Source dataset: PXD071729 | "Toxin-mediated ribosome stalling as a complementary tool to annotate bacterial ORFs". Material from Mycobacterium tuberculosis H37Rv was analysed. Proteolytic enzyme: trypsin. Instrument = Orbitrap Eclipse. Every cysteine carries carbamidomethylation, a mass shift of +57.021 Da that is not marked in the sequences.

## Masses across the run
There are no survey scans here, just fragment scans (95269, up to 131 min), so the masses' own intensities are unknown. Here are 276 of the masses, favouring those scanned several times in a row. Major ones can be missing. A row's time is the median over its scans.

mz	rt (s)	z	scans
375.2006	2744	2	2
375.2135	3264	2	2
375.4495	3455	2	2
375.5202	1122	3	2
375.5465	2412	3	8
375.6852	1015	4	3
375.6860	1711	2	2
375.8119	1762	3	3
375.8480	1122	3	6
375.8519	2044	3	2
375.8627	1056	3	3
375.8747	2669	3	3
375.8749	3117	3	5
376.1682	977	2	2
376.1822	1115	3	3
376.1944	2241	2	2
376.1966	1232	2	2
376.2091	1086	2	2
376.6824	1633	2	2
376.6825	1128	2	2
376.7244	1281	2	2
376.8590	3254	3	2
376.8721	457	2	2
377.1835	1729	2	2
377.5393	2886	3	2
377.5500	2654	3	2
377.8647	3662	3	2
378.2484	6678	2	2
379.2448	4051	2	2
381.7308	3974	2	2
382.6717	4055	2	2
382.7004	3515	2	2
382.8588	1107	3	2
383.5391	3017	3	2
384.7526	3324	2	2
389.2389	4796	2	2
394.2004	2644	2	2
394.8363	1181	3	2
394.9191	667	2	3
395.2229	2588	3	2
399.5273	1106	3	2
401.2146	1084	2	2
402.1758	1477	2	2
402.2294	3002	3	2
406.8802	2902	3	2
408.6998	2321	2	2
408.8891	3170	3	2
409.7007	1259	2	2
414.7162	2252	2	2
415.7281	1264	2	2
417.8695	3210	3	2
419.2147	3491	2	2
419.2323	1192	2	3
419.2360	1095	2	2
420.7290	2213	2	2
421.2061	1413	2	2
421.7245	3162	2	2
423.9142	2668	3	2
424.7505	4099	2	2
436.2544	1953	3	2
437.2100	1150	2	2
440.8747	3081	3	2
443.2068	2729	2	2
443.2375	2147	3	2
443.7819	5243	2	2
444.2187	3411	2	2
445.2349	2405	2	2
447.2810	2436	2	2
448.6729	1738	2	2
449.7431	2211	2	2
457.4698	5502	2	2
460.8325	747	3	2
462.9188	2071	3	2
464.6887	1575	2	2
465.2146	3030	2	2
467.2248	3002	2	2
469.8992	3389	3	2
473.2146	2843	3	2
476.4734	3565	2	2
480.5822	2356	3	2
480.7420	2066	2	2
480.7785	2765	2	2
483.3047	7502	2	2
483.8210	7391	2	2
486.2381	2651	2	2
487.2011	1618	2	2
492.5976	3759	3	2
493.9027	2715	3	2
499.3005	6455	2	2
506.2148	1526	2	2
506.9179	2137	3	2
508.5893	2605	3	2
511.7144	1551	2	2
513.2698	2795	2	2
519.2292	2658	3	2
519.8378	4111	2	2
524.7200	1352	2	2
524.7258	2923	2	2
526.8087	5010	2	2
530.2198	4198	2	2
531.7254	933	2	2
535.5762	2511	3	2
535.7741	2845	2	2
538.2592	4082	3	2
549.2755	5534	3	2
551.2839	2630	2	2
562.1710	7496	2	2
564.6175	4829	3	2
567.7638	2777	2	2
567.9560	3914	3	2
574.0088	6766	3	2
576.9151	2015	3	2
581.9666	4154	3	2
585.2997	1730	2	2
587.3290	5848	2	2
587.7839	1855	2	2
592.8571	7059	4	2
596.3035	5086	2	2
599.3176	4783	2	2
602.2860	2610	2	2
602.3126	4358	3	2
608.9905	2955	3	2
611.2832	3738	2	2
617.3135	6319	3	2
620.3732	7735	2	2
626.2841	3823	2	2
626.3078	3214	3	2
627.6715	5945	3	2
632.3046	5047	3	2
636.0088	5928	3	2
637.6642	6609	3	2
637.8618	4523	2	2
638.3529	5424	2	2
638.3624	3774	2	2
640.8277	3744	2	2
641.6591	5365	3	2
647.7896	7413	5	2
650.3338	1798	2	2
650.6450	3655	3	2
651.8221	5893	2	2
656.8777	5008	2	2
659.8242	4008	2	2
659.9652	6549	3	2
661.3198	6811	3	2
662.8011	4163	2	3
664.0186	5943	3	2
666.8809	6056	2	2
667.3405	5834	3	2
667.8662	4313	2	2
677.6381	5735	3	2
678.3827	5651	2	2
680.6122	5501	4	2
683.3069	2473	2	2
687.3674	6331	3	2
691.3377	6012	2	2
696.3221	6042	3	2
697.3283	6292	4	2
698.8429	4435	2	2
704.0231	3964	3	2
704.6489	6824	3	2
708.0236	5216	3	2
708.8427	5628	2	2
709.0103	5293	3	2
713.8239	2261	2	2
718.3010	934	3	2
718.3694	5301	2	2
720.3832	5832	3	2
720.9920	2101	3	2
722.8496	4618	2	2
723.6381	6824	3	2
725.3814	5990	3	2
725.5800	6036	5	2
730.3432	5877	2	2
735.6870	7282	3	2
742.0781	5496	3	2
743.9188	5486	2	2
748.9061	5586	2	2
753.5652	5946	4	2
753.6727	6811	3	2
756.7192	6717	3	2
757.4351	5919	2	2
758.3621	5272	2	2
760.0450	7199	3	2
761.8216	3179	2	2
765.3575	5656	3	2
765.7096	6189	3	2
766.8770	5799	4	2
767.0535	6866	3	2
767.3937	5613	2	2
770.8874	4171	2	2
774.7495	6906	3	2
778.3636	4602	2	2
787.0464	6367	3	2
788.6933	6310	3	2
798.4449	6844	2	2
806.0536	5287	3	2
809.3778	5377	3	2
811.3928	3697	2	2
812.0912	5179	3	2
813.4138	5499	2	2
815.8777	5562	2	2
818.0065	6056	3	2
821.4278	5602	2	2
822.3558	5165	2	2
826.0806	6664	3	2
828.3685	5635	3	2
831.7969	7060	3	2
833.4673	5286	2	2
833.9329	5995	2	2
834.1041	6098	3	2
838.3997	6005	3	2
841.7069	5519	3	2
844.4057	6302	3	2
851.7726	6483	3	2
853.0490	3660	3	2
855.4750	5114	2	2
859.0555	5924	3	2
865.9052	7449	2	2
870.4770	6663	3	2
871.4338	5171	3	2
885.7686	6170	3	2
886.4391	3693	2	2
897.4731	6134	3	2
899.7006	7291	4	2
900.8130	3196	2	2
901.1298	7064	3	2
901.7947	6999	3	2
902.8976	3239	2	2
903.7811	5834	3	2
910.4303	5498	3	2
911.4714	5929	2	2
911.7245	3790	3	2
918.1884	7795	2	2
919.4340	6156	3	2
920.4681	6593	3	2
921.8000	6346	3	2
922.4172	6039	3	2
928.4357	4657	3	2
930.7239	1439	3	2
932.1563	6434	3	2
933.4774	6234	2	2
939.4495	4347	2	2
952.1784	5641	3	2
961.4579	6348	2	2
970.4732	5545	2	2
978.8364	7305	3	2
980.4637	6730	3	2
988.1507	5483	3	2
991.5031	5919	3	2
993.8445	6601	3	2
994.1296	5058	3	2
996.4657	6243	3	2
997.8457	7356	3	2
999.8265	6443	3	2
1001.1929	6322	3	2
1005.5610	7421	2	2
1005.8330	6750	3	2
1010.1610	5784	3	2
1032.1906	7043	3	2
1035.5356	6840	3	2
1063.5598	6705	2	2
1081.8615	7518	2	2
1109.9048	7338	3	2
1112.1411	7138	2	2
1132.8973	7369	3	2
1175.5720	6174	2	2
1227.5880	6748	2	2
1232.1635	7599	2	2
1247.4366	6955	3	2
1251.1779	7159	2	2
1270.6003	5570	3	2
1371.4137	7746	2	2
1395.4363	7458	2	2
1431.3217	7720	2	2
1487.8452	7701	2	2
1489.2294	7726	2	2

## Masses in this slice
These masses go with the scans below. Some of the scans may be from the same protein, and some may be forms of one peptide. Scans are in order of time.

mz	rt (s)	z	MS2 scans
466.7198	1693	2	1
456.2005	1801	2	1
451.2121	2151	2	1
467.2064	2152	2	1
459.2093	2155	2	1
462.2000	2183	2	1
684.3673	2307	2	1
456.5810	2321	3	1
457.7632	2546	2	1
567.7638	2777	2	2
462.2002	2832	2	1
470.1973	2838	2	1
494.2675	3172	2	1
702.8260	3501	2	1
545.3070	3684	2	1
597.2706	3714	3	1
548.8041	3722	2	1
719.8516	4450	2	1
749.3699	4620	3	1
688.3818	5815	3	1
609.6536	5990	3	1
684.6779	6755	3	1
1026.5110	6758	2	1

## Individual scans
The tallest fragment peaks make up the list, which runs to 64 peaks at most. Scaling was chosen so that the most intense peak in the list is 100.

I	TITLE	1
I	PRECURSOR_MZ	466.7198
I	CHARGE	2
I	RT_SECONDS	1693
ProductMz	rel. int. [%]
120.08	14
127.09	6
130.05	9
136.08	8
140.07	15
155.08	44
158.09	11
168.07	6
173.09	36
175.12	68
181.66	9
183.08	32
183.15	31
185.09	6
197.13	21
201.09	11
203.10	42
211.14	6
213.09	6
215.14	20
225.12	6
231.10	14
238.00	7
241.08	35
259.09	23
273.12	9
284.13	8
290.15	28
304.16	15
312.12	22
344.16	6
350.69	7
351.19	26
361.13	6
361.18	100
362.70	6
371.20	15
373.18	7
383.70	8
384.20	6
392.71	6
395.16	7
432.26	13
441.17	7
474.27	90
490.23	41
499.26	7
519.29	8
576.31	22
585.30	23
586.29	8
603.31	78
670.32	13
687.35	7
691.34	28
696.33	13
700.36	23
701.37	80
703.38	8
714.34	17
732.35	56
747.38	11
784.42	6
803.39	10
Fragment matches: y1-NH3+ 158.09, a2+ 173.09, y1+ 175.12, b2-H2O+ 183.08, b2+ 201.09, internal-EE-CO 231.10, internal-EE-H2O 241.08, internal-EE 259.09, y2-NH3+ 273.12, y2+ 290.15, b3-H2O+ 312.12, y3-NH3+ 344.16, y3+ 361.18, b4-H2O+ 441.17, y4+ 474.27, y5-H2O+ 585.30, y5+ 603.31, y6-H2O+ 714.34, y6+ 732.35, y7+ 803.39
Best candidate: EAEELADR
Probability: 99%
Next best: none found
Protein: Probable unidentified antibiotic-transport ATP-binding protein ABC transporter (Rv1458c, O53149)

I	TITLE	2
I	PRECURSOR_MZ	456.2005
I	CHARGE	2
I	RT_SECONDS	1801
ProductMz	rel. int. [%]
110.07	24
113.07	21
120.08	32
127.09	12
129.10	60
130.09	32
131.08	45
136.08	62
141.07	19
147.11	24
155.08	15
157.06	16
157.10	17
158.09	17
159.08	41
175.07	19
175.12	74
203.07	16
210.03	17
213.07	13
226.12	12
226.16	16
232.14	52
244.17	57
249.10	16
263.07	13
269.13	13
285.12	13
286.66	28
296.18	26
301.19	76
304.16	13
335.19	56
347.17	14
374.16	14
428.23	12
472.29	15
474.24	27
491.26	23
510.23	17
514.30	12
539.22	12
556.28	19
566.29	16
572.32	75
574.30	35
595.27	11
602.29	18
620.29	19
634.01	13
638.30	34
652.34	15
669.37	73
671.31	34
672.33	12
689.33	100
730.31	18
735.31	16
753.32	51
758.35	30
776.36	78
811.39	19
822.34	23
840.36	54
Fragment matches: y1-H2O+ 129.10, y1-NH3+ 130.09, a2+ 131.08, b2-H2O+ 141.07, y1+ 147.11, b2+ 159.08, y2-H2O+ 226.16, y2+ 244.17, y3+ 301.19, y4-NH3+ 474.24, y4+ 491.26, y5-CH4SO+ 574.30, y5+ 638.30, y6-CH4SO+ 689.33, y6-H2O+ 735.31, y6+ 753.32, y7-CH4SO+ 776.36, y7-H2O+ 822.34, y7+ 840.36
Best candidate: ASDM[+15.9949]W[+3.9949]GPK
Probability: 90%
Next best: none found
Protein: Diacylglycerol acyltransferase/mycolyltransferase Ag85A (fbpA, P9WQP3)

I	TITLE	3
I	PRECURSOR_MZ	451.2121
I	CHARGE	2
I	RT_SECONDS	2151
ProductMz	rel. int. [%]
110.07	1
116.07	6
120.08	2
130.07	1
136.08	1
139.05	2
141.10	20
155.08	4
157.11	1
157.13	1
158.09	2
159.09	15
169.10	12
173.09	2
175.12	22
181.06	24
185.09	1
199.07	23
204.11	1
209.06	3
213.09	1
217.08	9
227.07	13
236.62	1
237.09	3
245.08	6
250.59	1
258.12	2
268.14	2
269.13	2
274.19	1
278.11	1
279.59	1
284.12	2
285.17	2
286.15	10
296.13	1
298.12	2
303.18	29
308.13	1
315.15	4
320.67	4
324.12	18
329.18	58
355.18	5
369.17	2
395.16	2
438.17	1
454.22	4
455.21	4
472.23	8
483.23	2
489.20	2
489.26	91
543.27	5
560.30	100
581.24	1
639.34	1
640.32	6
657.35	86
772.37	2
Fragment matches: internal-PA-CO 141.10, y1-H2O+ 157.11, y1-NH3+ 158.09, W immonium 159.09, internal-PA 169.10, y1+ 175.12, internal-DP-CO 185.09, internal-DP 213.09, a2+ 217.08, b2-H2O+ 227.07, b2+ 245.08, internal-AW 258.12, internal-DPA 284.12, y2-H2O+ 285.17, y2-NH3+ 286.15, y2+ 303.18, internal-WQ 315.15, y5-NH3++ 320.67, b3-H2O+ 324.12, y5++ 329.18, internal-PAW 355.18, b4-H2O+ 395.16, y3-NH3+ 472.23, internal-PAWQ 483.23, y3+ 489.26, y4-NH3+ 543.27, y4+ 560.30, b5-H2O+ 581.24, y5-NH3+ 640.32, y5+ 657.35, y6+ 772.37
Best candidate: EDPAWQR
Probability: 99%
Next best: none found
Protein: Diacylglycerol acyltransferase/mycolyltransferase Ag85A (fbpA, P9WQP3)

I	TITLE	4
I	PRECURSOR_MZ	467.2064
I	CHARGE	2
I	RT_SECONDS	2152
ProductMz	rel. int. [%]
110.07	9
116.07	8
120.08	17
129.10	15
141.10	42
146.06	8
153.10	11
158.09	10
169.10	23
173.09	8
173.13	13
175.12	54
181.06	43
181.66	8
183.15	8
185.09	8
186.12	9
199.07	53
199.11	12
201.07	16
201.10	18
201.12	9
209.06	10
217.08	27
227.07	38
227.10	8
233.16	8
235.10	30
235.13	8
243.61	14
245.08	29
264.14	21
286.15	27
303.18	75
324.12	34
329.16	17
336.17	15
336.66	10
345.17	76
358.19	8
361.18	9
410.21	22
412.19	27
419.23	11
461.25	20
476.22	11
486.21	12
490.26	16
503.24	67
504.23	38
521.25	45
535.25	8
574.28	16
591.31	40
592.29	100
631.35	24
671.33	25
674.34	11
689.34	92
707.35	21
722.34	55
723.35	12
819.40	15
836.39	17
Compared with scan 3, this peptide measures about 31.99 Da heavier. Recurring here: scan 3's b2+, y1+ and y2+. Shifted by that mass, divided by the ion's charge: scan 3's y3+ to 521.25, y4+ to 592.29, y5+ to 689.34, y5++ to 345.17.
Fragment matches: internal-PA-CO 141.10, y1-NH3+ 158.09, internal-PA 169.10, y1+ 175.12, a2+ 217.08, b2-H2O+ 227.07, b2+ 245.08, y2-NH3+ 286.15, y2+ 303.18, b3-H2O+ 324.12, y5-NH3++ 336.66, y5++ 345.17, y3-H2O+ 503.24, y3-NH3+ 504.23, y3+ 521.25, y4+ 592.29, y5+ 689.34
Best candidate: EDPAW[+31.9898]QR
Probability: 90%
Next best: none found
Protein: Diacylglycerol acyltransferase/mycolyltransferase Ag85A (fbpA, P9WQP3)

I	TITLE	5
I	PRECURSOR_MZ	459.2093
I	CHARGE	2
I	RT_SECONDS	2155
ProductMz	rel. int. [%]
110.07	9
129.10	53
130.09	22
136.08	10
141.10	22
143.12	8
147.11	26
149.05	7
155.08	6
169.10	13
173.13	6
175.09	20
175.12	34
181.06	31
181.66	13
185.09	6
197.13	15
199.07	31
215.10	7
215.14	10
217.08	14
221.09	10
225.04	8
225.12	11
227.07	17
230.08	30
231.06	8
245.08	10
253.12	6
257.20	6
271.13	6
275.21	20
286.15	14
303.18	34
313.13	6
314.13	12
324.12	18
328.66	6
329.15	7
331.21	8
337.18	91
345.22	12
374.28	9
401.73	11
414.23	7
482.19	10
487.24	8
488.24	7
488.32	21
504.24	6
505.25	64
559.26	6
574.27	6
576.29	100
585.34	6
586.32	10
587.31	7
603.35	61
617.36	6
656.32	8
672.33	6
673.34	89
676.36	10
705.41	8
Compared with scan 3, this peptide measures about 15.99 Da heavier. The peaks in common include that scan's b2+, y1+ and y2+. Moved by the same mass, divided by the ion's charge: scan 3's y3+ to 505.25, y4+ to 576.29, y5+ to 673.34, y5++ to 337.18.
Fragment matches: internal-PA-CO 141.10, internal-PA 169.10, y1+ 175.12, a2+ 217.08, b2-H2O+ 227.07, b2+ 245.08, y2-NH3+ 286.15, y2+ 303.18, a3+ 314.13, b3-H2O+ 324.12, y5-NH3++ 328.66, y5++ 337.18, y3-H2O+ 487.24, y3+ 505.25, y4-NH3+ 559.26, y4+ 576.29, y5-NH3+ 656.32, y5+ 673.34
Best candidate: EDPAW[+15.9949]QR
Probability: 90%
Next best: none found
Protein: Diacylglycerol acyltransferase/mycolyltransferase Ag85A (fbpA, P9WQP3)

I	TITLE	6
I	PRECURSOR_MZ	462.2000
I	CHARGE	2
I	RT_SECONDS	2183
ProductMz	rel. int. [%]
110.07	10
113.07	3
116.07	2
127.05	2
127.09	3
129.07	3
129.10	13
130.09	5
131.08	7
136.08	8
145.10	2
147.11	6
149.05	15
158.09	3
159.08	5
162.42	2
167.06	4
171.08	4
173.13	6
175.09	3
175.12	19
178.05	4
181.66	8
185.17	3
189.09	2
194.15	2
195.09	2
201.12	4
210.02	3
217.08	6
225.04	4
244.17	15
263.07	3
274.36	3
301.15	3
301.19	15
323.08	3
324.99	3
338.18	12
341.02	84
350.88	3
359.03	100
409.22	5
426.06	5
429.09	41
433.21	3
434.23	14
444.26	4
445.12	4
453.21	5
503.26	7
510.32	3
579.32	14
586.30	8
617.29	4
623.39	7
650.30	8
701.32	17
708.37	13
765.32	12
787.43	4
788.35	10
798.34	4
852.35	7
Fragment matches: y1-H2O+ 129.10, y1-NH3+ 130.09, a2+ 131.08, y1+ 147.11, b2+ 159.08, y2+ 244.17, y3+ 301.19, y4+ 503.26, y5-CH4SO+ 586.30, y5+ 650.30, y6-CH4SO+ 701.32, y6+ 765.32, y7-CH4SO+ 788.35, y7+ 852.35
Best candidate: ASDM[+15.9949]W[+15.9949]GPK
Probability: 40%
Next best: none found
Protein: Diacylglycerol acyltransferase/mycolyltransferase Ag85A (fbpA, P9WQP3), if the peptide is right

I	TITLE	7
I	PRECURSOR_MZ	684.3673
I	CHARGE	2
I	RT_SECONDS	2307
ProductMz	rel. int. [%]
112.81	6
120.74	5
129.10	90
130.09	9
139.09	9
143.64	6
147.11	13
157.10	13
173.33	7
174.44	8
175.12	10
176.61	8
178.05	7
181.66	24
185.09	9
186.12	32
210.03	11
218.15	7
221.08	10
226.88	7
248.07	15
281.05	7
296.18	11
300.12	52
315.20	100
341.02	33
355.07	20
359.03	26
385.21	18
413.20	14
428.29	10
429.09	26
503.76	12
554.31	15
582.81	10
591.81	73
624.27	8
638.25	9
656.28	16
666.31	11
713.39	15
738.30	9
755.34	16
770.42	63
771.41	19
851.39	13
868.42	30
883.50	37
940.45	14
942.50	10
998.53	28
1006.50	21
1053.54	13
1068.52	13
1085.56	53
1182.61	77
Fragment matches: y1-H2O+ 129.10, y1-NH3+ 130.09, y1+ 147.11, internal-PS-CO 157.10, internal-PS 185.09, b2+ 186.12, y2+ 218.15, internal-PSD 300.12, y3+ 315.20, internal-PSDL 413.20, y4+ 428.29, y12-H2O++ 582.81, y12++ 591.81, y7+ 713.39, y8+ 770.42, y9+ 883.50, b10+ 940.45, y10+ 998.53, b11+ 1053.54, y11+ 1085.56, y12+ 1182.61
Best candidate: GKPSDLGGNNLPAK
Probability: 99%
Next best: none found
Protein: Diacylglycerol acyltransferase/mycolyltransferase Ag85A (fbpA, P9WQP3)

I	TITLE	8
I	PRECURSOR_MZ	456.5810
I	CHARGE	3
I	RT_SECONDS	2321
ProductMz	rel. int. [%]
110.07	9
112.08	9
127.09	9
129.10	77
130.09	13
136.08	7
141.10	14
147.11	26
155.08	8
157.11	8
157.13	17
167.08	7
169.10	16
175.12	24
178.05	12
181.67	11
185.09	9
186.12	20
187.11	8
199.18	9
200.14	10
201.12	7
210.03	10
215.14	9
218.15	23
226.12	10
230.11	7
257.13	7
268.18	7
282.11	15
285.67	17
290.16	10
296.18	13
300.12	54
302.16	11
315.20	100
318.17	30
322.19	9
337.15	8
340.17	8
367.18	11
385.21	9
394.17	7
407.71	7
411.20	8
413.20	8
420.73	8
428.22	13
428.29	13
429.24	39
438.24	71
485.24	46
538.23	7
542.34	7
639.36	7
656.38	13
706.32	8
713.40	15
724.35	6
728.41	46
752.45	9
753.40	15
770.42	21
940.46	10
Same neutral mass as scan 7, at another charge and at about the same time. Shared peaks include that scan's b2+, b10+, y1+, y2+, y3+, y4+, y7+ and y8+.
Fragment matches: y1-H2O+ 129.10, y1-NH3+ 130.09, y1+ 147.11, b2-NH3+ 169.10, b2+ 186.12, y2-H2O+ 200.14, y2-NH3+ 201.12, y2+ 218.15, internal-PSD-H2O 282.11, internal-PSD 300.12, y3+ 315.20, internal-KPSD 428.22, y4+ 428.29, b5+ 485.24, y5+ 542.34, y6-NH3+ 639.36, y6+ 656.38, y7+ 713.40, y8-NH3+ 753.40, y8+ 770.42, b10+ 940.46
Best candidate: GKPSDLGGNNLPAK
Probability: 99%
Next best: none found
Protein: Diacylglycerol acyltransferase/mycolyltransferase Ag85A (fbpA, P9WQP3)

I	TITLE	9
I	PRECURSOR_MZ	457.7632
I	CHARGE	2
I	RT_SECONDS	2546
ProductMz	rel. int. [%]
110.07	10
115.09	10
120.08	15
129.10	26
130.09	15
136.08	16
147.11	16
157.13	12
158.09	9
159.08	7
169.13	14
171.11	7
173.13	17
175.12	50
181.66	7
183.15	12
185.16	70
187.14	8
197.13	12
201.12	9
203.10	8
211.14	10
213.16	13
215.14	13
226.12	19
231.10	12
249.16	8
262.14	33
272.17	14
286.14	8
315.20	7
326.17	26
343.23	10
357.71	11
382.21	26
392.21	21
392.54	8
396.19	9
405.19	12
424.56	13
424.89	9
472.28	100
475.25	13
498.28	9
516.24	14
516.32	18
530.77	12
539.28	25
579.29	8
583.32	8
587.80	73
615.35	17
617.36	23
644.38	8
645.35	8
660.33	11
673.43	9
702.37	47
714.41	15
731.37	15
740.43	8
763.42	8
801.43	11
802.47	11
Fragment matches: y1-H2O+ 129.10, y1-NH3+ 130.09, y1+ 147.11, a2+ 185.16, b2+ 213.16, y2+ 262.14, internal-PID 326.17, y4+ 472.28, y6+ 702.37, y7+ 801.43
Best candidate: LVTEPIDK
Probability: 99%
Next best: none found
Protein: Probable monoxygenase (Rv1393c, P71662)

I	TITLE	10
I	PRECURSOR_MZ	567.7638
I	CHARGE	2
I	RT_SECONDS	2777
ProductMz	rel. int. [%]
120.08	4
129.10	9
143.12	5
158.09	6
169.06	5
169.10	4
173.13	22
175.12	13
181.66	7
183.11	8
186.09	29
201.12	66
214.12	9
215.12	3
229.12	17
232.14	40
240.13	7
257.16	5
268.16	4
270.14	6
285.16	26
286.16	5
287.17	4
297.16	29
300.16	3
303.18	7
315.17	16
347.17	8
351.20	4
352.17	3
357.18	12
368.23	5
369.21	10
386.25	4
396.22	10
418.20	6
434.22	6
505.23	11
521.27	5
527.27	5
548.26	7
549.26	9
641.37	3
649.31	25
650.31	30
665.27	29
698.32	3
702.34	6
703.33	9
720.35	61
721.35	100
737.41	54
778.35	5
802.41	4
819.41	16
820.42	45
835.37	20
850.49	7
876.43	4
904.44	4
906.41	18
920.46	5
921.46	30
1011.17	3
Fragment matches: y1-NH3+ 158.09, y1+ 175.12, a2+ 201.12, y2-NH3+ 215.12, b2+ 229.12, y2+ 232.14, b3+ 300.16, y3+ 347.17, b4+ 357.18, y4+ 418.20, y5+ 505.23, y6+ 665.27, y7+ 778.35, y8+ 835.37, y9+ 906.41
Best candidate: DIAGICSAN[+0.9840]GR
Probability: 99%
Next best: none found
Protein: Phosphoribosylformylglycinamidine synthase subunit PurQ (purQ, P9WHL5)

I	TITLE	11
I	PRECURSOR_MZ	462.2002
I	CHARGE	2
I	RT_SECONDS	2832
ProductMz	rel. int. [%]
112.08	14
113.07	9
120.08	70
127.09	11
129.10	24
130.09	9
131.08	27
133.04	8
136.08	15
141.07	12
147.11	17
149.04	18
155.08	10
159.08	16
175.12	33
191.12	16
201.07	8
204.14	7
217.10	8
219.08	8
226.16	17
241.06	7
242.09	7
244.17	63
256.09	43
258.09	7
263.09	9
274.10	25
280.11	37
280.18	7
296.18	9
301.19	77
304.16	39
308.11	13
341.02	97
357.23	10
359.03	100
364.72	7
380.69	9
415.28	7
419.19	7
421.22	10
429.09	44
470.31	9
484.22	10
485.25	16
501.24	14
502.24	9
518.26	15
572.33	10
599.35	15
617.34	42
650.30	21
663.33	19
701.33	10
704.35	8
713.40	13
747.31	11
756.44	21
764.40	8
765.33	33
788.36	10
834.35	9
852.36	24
Relative to scan 2, this peptide measures about 12.00 Da heavier. The peaks in common include scan 2's b2+, y1+, y2+ and y3+. Moved by the same mass: that scan's y5+ to 650.30, y6+ to 765.33, y7+ to 852.36.
Fragment matches: y1-H2O+ 129.10, y1-NH3+ 130.09, a2+ 131.08, b2-H2O+ 141.07, y1+ 147.11, b2+ 159.08, y2-H2O+ 226.16, y2+ 244.17, b3-H2O+ 256.09, b3+ 274.10, y3+ 301.19, y4-H2O+ 501.24, y4-NH3+ 502.24, y5+ 650.30, y6-H2O+ 747.31, y6+ 765.33, y7-H2O+ 834.35, y7+ 852.36
Best candidate: ASDMW[+31.9898]GPK
Probability: 90%
Next best: none found
Protein: Diacylglycerol acyltransferase/mycolyltransferase Ag85A (fbpA, P9WQP3)

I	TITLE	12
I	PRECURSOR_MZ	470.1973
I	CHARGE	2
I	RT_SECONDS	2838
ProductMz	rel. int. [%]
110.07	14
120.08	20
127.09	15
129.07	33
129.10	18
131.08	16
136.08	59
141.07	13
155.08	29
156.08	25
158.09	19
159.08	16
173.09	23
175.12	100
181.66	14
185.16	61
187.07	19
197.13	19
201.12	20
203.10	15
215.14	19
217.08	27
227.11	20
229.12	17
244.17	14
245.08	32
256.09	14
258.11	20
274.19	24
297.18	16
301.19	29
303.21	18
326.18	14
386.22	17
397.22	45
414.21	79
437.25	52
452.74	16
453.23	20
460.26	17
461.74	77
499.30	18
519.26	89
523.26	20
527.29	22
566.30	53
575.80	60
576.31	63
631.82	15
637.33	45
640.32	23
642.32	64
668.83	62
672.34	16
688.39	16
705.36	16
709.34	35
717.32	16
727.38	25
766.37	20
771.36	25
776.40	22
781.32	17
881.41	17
Fragment matches: y1-H2O+ 129.10, a2+ 131.08, b2-H2O+ 141.07, b2+ 159.08, y2+ 244.17, b3-H2O+ 256.09, y3+ 301.19, y4+ 519.26, y6-CH4SO+ 717.32, y6+ 781.32
Best candidate: ASDM[+15.9949]W[+31.9898]GPK
Probability: 40%
Next best: none found
Protein: Diacylglycerol acyltransferase/mycolyltransferase Ag85A (fbpA, P9WQP3), if the peptide is right

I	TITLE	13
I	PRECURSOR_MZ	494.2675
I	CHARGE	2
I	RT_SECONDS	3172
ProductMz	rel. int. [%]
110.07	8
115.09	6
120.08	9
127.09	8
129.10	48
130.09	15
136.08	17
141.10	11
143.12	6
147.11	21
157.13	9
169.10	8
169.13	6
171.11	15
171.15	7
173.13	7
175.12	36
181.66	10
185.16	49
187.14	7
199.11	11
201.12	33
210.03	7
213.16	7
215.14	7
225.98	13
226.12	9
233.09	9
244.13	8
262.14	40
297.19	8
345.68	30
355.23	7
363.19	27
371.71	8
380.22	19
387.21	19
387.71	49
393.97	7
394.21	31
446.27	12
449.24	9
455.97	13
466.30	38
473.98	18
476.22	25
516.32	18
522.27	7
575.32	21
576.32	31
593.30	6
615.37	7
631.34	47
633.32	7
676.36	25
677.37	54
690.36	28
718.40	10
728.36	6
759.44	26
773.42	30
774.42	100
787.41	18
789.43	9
Fragment matches: F immonium 120.08, a2+ 173.13, y1+ 175.12, b2+ 201.12, y6++ 345.68, y7++ 394.21, y4+ 522.27, y5+ 593.30, y6+ 690.36, y7+ 787.41
Best candidate: VTPPAAFER
Probability: 99%
Next best: none found
Protein: Probable PhiRv2 prophage protein (Rv2652c, P71949)
Likely also present: VIPTESALR [z=2] - b2+ 213.16, y4+ 446.27, y5+ 575.32, y6+ 676.36, y7+ 773.42

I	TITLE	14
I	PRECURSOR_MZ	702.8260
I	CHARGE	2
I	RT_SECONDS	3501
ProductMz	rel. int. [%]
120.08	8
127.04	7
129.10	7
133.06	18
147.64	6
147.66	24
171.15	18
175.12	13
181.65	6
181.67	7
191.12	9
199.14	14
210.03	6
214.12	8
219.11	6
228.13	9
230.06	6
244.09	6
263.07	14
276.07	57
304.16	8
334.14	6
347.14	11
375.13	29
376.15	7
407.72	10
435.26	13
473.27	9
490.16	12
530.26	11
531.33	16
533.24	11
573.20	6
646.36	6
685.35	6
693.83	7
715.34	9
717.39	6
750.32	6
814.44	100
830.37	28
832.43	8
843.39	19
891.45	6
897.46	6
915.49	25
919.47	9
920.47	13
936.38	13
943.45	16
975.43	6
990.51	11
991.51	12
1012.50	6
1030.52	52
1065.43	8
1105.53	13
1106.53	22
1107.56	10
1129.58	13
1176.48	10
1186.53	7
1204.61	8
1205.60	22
Fragment matches: y1+ 175.12, b2+ 276.07, a3+ 347.14, b3+ 375.13, y8++ 407.72, b4+ 490.16, y5+ 531.33, b5-H2O+ 573.20, y6+ 646.36, parent-H2O++ 693.83, y7+ 717.39, y8+ 814.44, y9+ 915.49, y10-H2O+ 1012.50, y10+ 1030.52, y11+ 1129.58
Best candidate: CDVDTPADLTAAR
Probability: 99%
Next best: none found
Protein: Phosphoenolpyruvate guanylyltransferase (fbiD, P9WP83)

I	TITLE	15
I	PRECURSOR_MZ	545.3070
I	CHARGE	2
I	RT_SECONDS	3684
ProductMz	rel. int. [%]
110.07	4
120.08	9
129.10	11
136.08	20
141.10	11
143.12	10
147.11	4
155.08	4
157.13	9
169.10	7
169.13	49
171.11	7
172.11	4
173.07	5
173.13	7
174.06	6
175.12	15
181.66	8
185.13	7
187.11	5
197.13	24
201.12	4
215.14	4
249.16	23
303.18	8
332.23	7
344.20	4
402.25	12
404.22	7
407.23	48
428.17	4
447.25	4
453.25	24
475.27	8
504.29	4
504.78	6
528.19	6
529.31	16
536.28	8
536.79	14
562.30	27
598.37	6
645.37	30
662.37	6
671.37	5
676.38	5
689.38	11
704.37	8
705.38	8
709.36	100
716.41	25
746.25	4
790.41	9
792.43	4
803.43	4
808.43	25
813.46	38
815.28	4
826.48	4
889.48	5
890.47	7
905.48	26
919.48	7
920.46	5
Fragment matches: F immonium 120.08, a2+ 157.13, y1+ 175.12, b2+ 185.13, y3+ 404.22, y8++ 453.25, y4+ 475.27, parent-NH3++ 536.79, y5+ 562.30, y6+ 709.36, y7+ 808.43, y8+ 905.48
Best candidate: LAPVFSAQTR
Probability: 99%
Next best: none found
Protein: Phosphoenolpyruvate guanylyltransferase (fbiD, P9WP83)

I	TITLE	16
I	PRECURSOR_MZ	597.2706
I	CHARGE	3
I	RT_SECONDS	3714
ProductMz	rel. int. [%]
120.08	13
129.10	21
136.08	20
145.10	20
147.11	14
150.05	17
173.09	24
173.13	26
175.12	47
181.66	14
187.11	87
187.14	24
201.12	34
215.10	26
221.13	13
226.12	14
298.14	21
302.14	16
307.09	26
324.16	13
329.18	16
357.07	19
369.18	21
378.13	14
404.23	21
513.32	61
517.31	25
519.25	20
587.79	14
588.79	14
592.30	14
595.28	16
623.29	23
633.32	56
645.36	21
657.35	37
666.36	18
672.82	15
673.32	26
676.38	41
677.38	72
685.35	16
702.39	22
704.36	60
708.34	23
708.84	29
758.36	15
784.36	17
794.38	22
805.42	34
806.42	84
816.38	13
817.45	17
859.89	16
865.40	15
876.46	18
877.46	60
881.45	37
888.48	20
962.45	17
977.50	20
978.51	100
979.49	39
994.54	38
Relative to scan 3, this peptide measures about 888.38 Da heavier. Recurring here: that scan's y1+, y5+ and y5++.
Fragment matches: y1+ 175.12, y5++ 329.18, y10++ 592.30, y5+ 657.35, y11++ 685.35, y13++ 816.38, y14++ 859.89
Best candidate: ASDM[+15.9949]WGPKEDPAWQR
Probability: 90%
Next best: none found
Protein: Diacylglycerol acyltransferase/mycolyltransferase Ag85A (fbpA, P9WQP3)
Likely also present: DVTAEYPQLR [z=2] - b2+ 215.10, y4+ 513.32, y5+ 676.38, y6+ 805.42, y7+ 876.46, y8+ 977.50

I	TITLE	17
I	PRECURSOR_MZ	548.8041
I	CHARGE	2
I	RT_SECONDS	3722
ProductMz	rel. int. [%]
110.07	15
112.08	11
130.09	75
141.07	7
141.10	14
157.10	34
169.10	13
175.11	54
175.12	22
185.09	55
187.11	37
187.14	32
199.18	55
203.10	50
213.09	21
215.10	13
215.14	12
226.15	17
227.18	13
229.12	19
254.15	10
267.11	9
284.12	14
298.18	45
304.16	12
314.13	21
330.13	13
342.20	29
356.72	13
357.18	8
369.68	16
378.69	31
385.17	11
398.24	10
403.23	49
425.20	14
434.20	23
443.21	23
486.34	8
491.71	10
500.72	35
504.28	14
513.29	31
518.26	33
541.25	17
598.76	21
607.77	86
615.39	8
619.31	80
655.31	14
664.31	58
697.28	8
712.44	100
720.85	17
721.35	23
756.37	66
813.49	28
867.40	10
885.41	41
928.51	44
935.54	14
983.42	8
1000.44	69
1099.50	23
Fragment matches: a2+ 141.10, b2+ 169.10, y1+ 175.12, b3+ 284.12, y6++ 356.72, a4+ 357.18, b4+ 385.17, y7-H2O++ 398.24, y4+ 486.34, y9-H2O++ 504.28, y9++ 513.29, y5+ 615.39, y6+ 712.44, y7+ 813.49, y8+ 928.51
Best candidate: APDTPEVVLR
Probability: 99%
Next best: none found
Protein: Probable unidentified antibiotic-transport ATP-binding protein ABC transporter (Rv1458c, O53149)

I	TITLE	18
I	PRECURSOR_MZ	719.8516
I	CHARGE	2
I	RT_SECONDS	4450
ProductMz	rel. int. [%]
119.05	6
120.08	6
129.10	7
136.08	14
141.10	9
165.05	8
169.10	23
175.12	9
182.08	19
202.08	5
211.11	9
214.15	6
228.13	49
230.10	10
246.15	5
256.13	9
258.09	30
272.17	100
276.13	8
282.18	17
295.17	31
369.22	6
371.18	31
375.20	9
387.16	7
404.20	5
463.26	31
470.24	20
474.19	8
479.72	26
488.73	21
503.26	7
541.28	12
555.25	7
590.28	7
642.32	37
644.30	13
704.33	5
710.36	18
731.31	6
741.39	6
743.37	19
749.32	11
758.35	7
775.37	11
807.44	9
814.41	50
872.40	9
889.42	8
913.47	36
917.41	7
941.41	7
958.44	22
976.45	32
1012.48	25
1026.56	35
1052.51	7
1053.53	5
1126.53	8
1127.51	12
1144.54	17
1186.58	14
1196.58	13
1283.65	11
Fragment matches: F immonium 120.08, Y immonium 136.08, y1+ 182.08, internal-SGG 202.08, b2-NH3+ 211.11, b2+ 228.13, internal-SPA 256.13, internal-PAL 282.18, y2+ 295.17, internal-SPAL 369.22, b3+ 375.20, internal-QFQ 404.20, y4+ 463.26, b4+ 503.26, b7+ 704.33, b8-NH3+ 758.35, b8+ 775.37, b9-NH3+ 872.40, b9+ 889.42, b10-H2O+ 958.44, b10+ 976.45, b12-H2O+ 1126.53, b12-NH3+ 1127.51, b12+ 1144.54
Best candidate: VQFQSGGANSPALY
Probability: 99%
Next best: none found
Protein: Diacylglycerol acyltransferase/mycolyltransferase Ag85A (fbpA, P9WQP3)

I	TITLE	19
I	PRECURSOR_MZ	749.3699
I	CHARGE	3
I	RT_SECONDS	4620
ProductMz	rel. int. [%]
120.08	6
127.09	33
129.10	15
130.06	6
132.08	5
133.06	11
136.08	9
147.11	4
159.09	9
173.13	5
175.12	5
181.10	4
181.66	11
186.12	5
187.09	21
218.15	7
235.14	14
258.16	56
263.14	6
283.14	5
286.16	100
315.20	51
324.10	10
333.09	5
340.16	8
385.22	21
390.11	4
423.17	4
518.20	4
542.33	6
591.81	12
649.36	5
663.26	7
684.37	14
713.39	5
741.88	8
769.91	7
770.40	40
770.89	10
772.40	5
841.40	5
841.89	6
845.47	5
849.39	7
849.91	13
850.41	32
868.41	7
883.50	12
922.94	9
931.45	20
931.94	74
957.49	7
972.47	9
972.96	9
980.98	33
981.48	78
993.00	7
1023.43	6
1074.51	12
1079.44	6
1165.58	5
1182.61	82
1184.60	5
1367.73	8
Compared with scan 8, the neutral mass is about 878.37 Da heavier. Shared peaks include scan 8's y1+, y2+, y3+, y5+ and y7+.
Fragment matches: y1-H2O+ 129.10, Y immonium 136.08, y1+ 147.11, W immonium 159.09, internal-GK 186.12, y2+ 218.15, internal-VY-CO 235.14, a2+ 258.16, internal-VY 263.14, b2+ 286.16, y3+ 315.20, internal-YC 324.10, b3+ 385.22, internal-VYC 423.17, y5+ 542.33, y12++ 591.81, y14++ 684.37, y7+ 713.39, y16++ 769.91, y17-NH3++ 841.40, y17++ 849.91, y9+ 883.50, y18-NH3++ 922.94, y18++ 931.45, y19-NH3++ 972.47, y19++ 980.98, y12-NH3+ 1165.58, y12+ 1182.61, y14+ 1367.73
Best candidate: VWVYCGNGKPSDLGGNNLPAK
Probability: 99%
Next best: none found
Protein: Diacylglycerol acyltransferase/mycolyltransferase Ag85A (fbpA, P9WQP3)

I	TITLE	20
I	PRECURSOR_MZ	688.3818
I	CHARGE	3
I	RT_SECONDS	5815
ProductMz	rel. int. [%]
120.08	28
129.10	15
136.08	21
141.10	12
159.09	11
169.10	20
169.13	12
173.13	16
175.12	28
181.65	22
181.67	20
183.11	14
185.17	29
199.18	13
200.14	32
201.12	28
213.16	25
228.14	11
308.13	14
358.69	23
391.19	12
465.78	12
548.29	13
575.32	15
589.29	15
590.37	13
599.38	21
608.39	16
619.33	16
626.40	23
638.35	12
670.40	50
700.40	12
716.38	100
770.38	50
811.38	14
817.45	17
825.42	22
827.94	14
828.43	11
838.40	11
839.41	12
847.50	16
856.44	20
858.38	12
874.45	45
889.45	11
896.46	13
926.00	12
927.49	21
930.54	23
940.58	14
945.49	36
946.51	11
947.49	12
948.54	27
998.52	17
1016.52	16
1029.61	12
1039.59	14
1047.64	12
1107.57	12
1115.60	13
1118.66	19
Fragment matches: internal-PA-CO 141.10, internal-PA 169.10, internal-VT-CO 173.13, y1+ 175.12, internal-VT-H2O 183.11, a2+ 185.17, internal-VT 201.12, b2+ 213.16, y6++ 358.69, b9-H2O++ 465.78, y4+ 548.29, y5+ 619.33, y6+ 716.38, b8+ 847.50, y8-H2O+ 856.44, y8+ 874.45, y18++ 926.00, y9-H2O+ 927.49, b9-H2O+ 930.54, y9+ 945.49, b9+ 948.54, y10-H2O+ 998.52, y10+ 1016.52, b10-H2O+ 1029.61, b10+ 1047.64, y11+ 1115.60, b11+ 1118.66
Best candidate: LVIIDHGVTVAAGTPAELMR
Probability: 99%
Next best: none found
Protein: Probable unidentified antibiotic-transport ATP-binding protein ABC transporter (Rv1458c, O53149)

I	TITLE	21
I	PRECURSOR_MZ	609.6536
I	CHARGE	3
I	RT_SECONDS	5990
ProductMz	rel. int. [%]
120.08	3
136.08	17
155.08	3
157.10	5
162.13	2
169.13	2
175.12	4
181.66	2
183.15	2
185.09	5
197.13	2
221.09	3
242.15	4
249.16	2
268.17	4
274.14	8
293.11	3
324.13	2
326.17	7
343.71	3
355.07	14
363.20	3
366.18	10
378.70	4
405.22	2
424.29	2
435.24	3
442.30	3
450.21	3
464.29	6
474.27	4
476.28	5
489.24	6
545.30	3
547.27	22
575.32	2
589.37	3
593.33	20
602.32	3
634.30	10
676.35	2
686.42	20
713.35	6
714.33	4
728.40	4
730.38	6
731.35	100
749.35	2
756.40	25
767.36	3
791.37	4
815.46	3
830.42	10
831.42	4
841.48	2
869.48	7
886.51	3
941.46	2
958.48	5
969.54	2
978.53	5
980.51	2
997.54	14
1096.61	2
Fragment matches: Y immonium 136.08, b2+ 155.08, internal-PS-CO 157.10, internal-PV-CO 169.13, y1+ 175.12, internal-PS 185.09, internal-PV 197.13, internal-LQ 242.15, b3+ 268.17, y5++ 274.14, internal-EY 293.11, internal-PVE 326.17, y7++ 366.18, internal-YLQ 405.22, y4+ 450.21, b5+ 464.29, internal-PVEY 489.24, y5+ 547.27, b6-H2O+ 575.32, b6+ 593.33, internal-PVEYL 602.32, y6+ 634.30, y7-H2O+ 713.35, a7+ 728.40, internal-PVEYLQ 730.38, y7+ 731.35, b7+ 756.40, y8+ 830.42, a8+ 841.48, b8+ 869.48, y9-NH3+ 941.46, y9+ 958.48, a9+ 969.54, b9-NH3+ 980.51, b9+ 997.54, b10+ 1096.61
Best candidate: PGLPVEYLQVPSPSMGR
Probability: 99%
Next best: none found
Protein: Diacylglycerol acyltransferase/mycolyltransferase Ag85A (fbpA, P9WQP3) (or a close relative)

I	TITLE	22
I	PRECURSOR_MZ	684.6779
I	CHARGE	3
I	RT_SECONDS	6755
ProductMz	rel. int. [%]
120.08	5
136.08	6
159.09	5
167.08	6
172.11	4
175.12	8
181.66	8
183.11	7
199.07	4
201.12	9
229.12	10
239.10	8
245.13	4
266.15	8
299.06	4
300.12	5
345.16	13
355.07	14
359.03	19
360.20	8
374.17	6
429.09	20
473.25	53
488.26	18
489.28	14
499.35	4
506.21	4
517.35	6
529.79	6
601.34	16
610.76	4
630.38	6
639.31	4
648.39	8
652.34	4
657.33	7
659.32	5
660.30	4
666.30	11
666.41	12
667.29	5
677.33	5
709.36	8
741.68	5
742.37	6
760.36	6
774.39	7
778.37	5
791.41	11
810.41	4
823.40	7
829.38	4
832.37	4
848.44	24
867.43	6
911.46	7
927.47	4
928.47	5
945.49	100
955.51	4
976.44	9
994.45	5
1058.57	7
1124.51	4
Fragment matches: F immonium 120.08, W immonium 159.09, y1+ 175.12, internal-PGW[+3.9949] 345.16, y3+ 360.20, y8++ 473.25, y4+ 488.26, y9++ 529.79, y5+ 601.34, b5-H2O+ 659.32, b5+ 677.33, b6-H2O+ 760.36, y6-NH3+ 774.39, b6+ 778.37, y6+ 791.41, y7+ 848.44, y8-NH3+ 928.47, y8+ 945.49, b8-H2O+ 976.44, b8+ 994.45, y9+ 1058.57
Best candidate: WETFLTSELPGW[+3.9949]LQANR
Probability: 90%
Next best: none found
Protein: Diacylglycerol acyltransferase/mycolyltransferase Ag85A (fbpA, P9WQP3)

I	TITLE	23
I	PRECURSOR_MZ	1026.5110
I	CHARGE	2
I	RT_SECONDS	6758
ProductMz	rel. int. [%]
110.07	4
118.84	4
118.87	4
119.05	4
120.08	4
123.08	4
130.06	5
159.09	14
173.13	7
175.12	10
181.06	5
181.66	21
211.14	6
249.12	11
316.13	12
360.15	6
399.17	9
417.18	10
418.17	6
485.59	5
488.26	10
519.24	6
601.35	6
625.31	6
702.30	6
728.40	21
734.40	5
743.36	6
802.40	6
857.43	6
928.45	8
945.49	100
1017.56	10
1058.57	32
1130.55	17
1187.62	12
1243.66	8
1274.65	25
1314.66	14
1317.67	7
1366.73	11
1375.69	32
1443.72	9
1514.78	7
The same neutral mass as scan 22, at another charge and at about the same time. Shared peaks include that scan's y1+, y4+, y5+, y8+ and y9+.
Fragment matches: F immonium 120.08, W immonium 159.09, y1+ 175.12, internal-TF 249.12, b2+ 316.13, b3-H2O+ 399.17, b3+ 417.18, y4+ 488.26, y5+ 601.35, y8-NH3+ 928.45, y8+ 945.49, y9+ 1058.57, y10+ 1187.62, y11+ 1274.65, y12+ 1375.69
Best candidate: WETFLTSELPGW[+3.9949]LQANR
Probability: 85%
Next best: none found
Protein: Diacylglycerol acyltransferase/mycolyltransferase Ag85A (fbpA, P9WQP3)

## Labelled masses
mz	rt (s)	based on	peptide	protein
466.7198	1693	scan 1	EAEELADR	Probable unidentified antibiotic-transport ATP-binding protein ABC transporter (O53149)
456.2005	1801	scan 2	ASDM[+15.9949]W[+3.9949]GPK	fbpA
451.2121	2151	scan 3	EDPAWQR	fbpA
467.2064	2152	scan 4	EDPAW[+31.9898]QR	fbpA
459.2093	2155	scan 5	EDPAW[+15.9949]QR	fbpA
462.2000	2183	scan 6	ASDM[+15.9949]W[+15.9949]GPK (only a guess)	fbpA, if the peptide is right
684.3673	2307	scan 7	GKPSDLGGNNLPAK	fbpA
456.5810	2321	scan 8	GKPSDLGGNNLPAK	fbpA
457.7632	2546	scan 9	LVTEPIDK	Probable monoxygenase (P71662)
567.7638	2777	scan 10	DIAGICSAN[+0.9840]GR	purQ
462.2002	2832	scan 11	ASDMW[+31.9898]GPK	fbpA
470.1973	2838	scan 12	ASDM[+15.9949]W[+31.9898]GPK (only a guess)	fbpA, if the peptide is right
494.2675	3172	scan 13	VTPPAAFER	Probable PhiRv2 prophage protein (P71949)
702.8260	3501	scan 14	CDVDTPADLTAAR	fbiD
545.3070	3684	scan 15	LAPVFSAQTR	fbiD
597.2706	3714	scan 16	ASDM[+15.9949]WGPKEDPAWQR	fbpA
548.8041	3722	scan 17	APDTPEVVLR	Probable unidentified antibiotic-transport ATP-binding protein ABC transporter (O53149)
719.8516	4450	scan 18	VQFQSGGANSPALY	fbpA
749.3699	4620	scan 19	VWVYCGNGKPSDLGGNNLPAK	fbpA
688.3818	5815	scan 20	LVIIDHGVTVAAGTPAELMR	Probable unidentified antibiotic-transport ATP-binding protein ABC transporter (O53149)
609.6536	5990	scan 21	PGLPVEYLQVPSPSMGR	fbpA (or a close relative)
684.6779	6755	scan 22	WETFLTSELPGW[+3.9949]LQANR	fbpA
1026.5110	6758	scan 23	WETFLTSELPGW[+3.9949]LQANR	fbpA

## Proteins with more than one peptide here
- Scans 1, 17 and 20: 3 peptides of Probable unidentified antibiotic-transport ATP-binding protein ABC transporter (Rv1458c, O53149). These scans cover residues 4-13 and 199-226 of its 313 residues.
- Scans 2, 3, 4, 5, 7, 8, 11, 16, 18, 19, 21, 22 and 23: 8 peptides of Diacylglycerol acyltransferase/mycolyltransferase Ag85A (fbpA, P9WQP3). These scans cover residues 47-63, 67-80, 140-156, 219-233 and 250-270 of its 338 residues. 1 of the peptides could also come from a close relative. Scans 6 and 12 may belong here too.
- Scans 14 and 15: 2 peptides of Phosphoenolpyruvate guanylyltransferase (fbiD, P9WP83). These scans cover residues 26-35 and 187-199 of its 214 residues.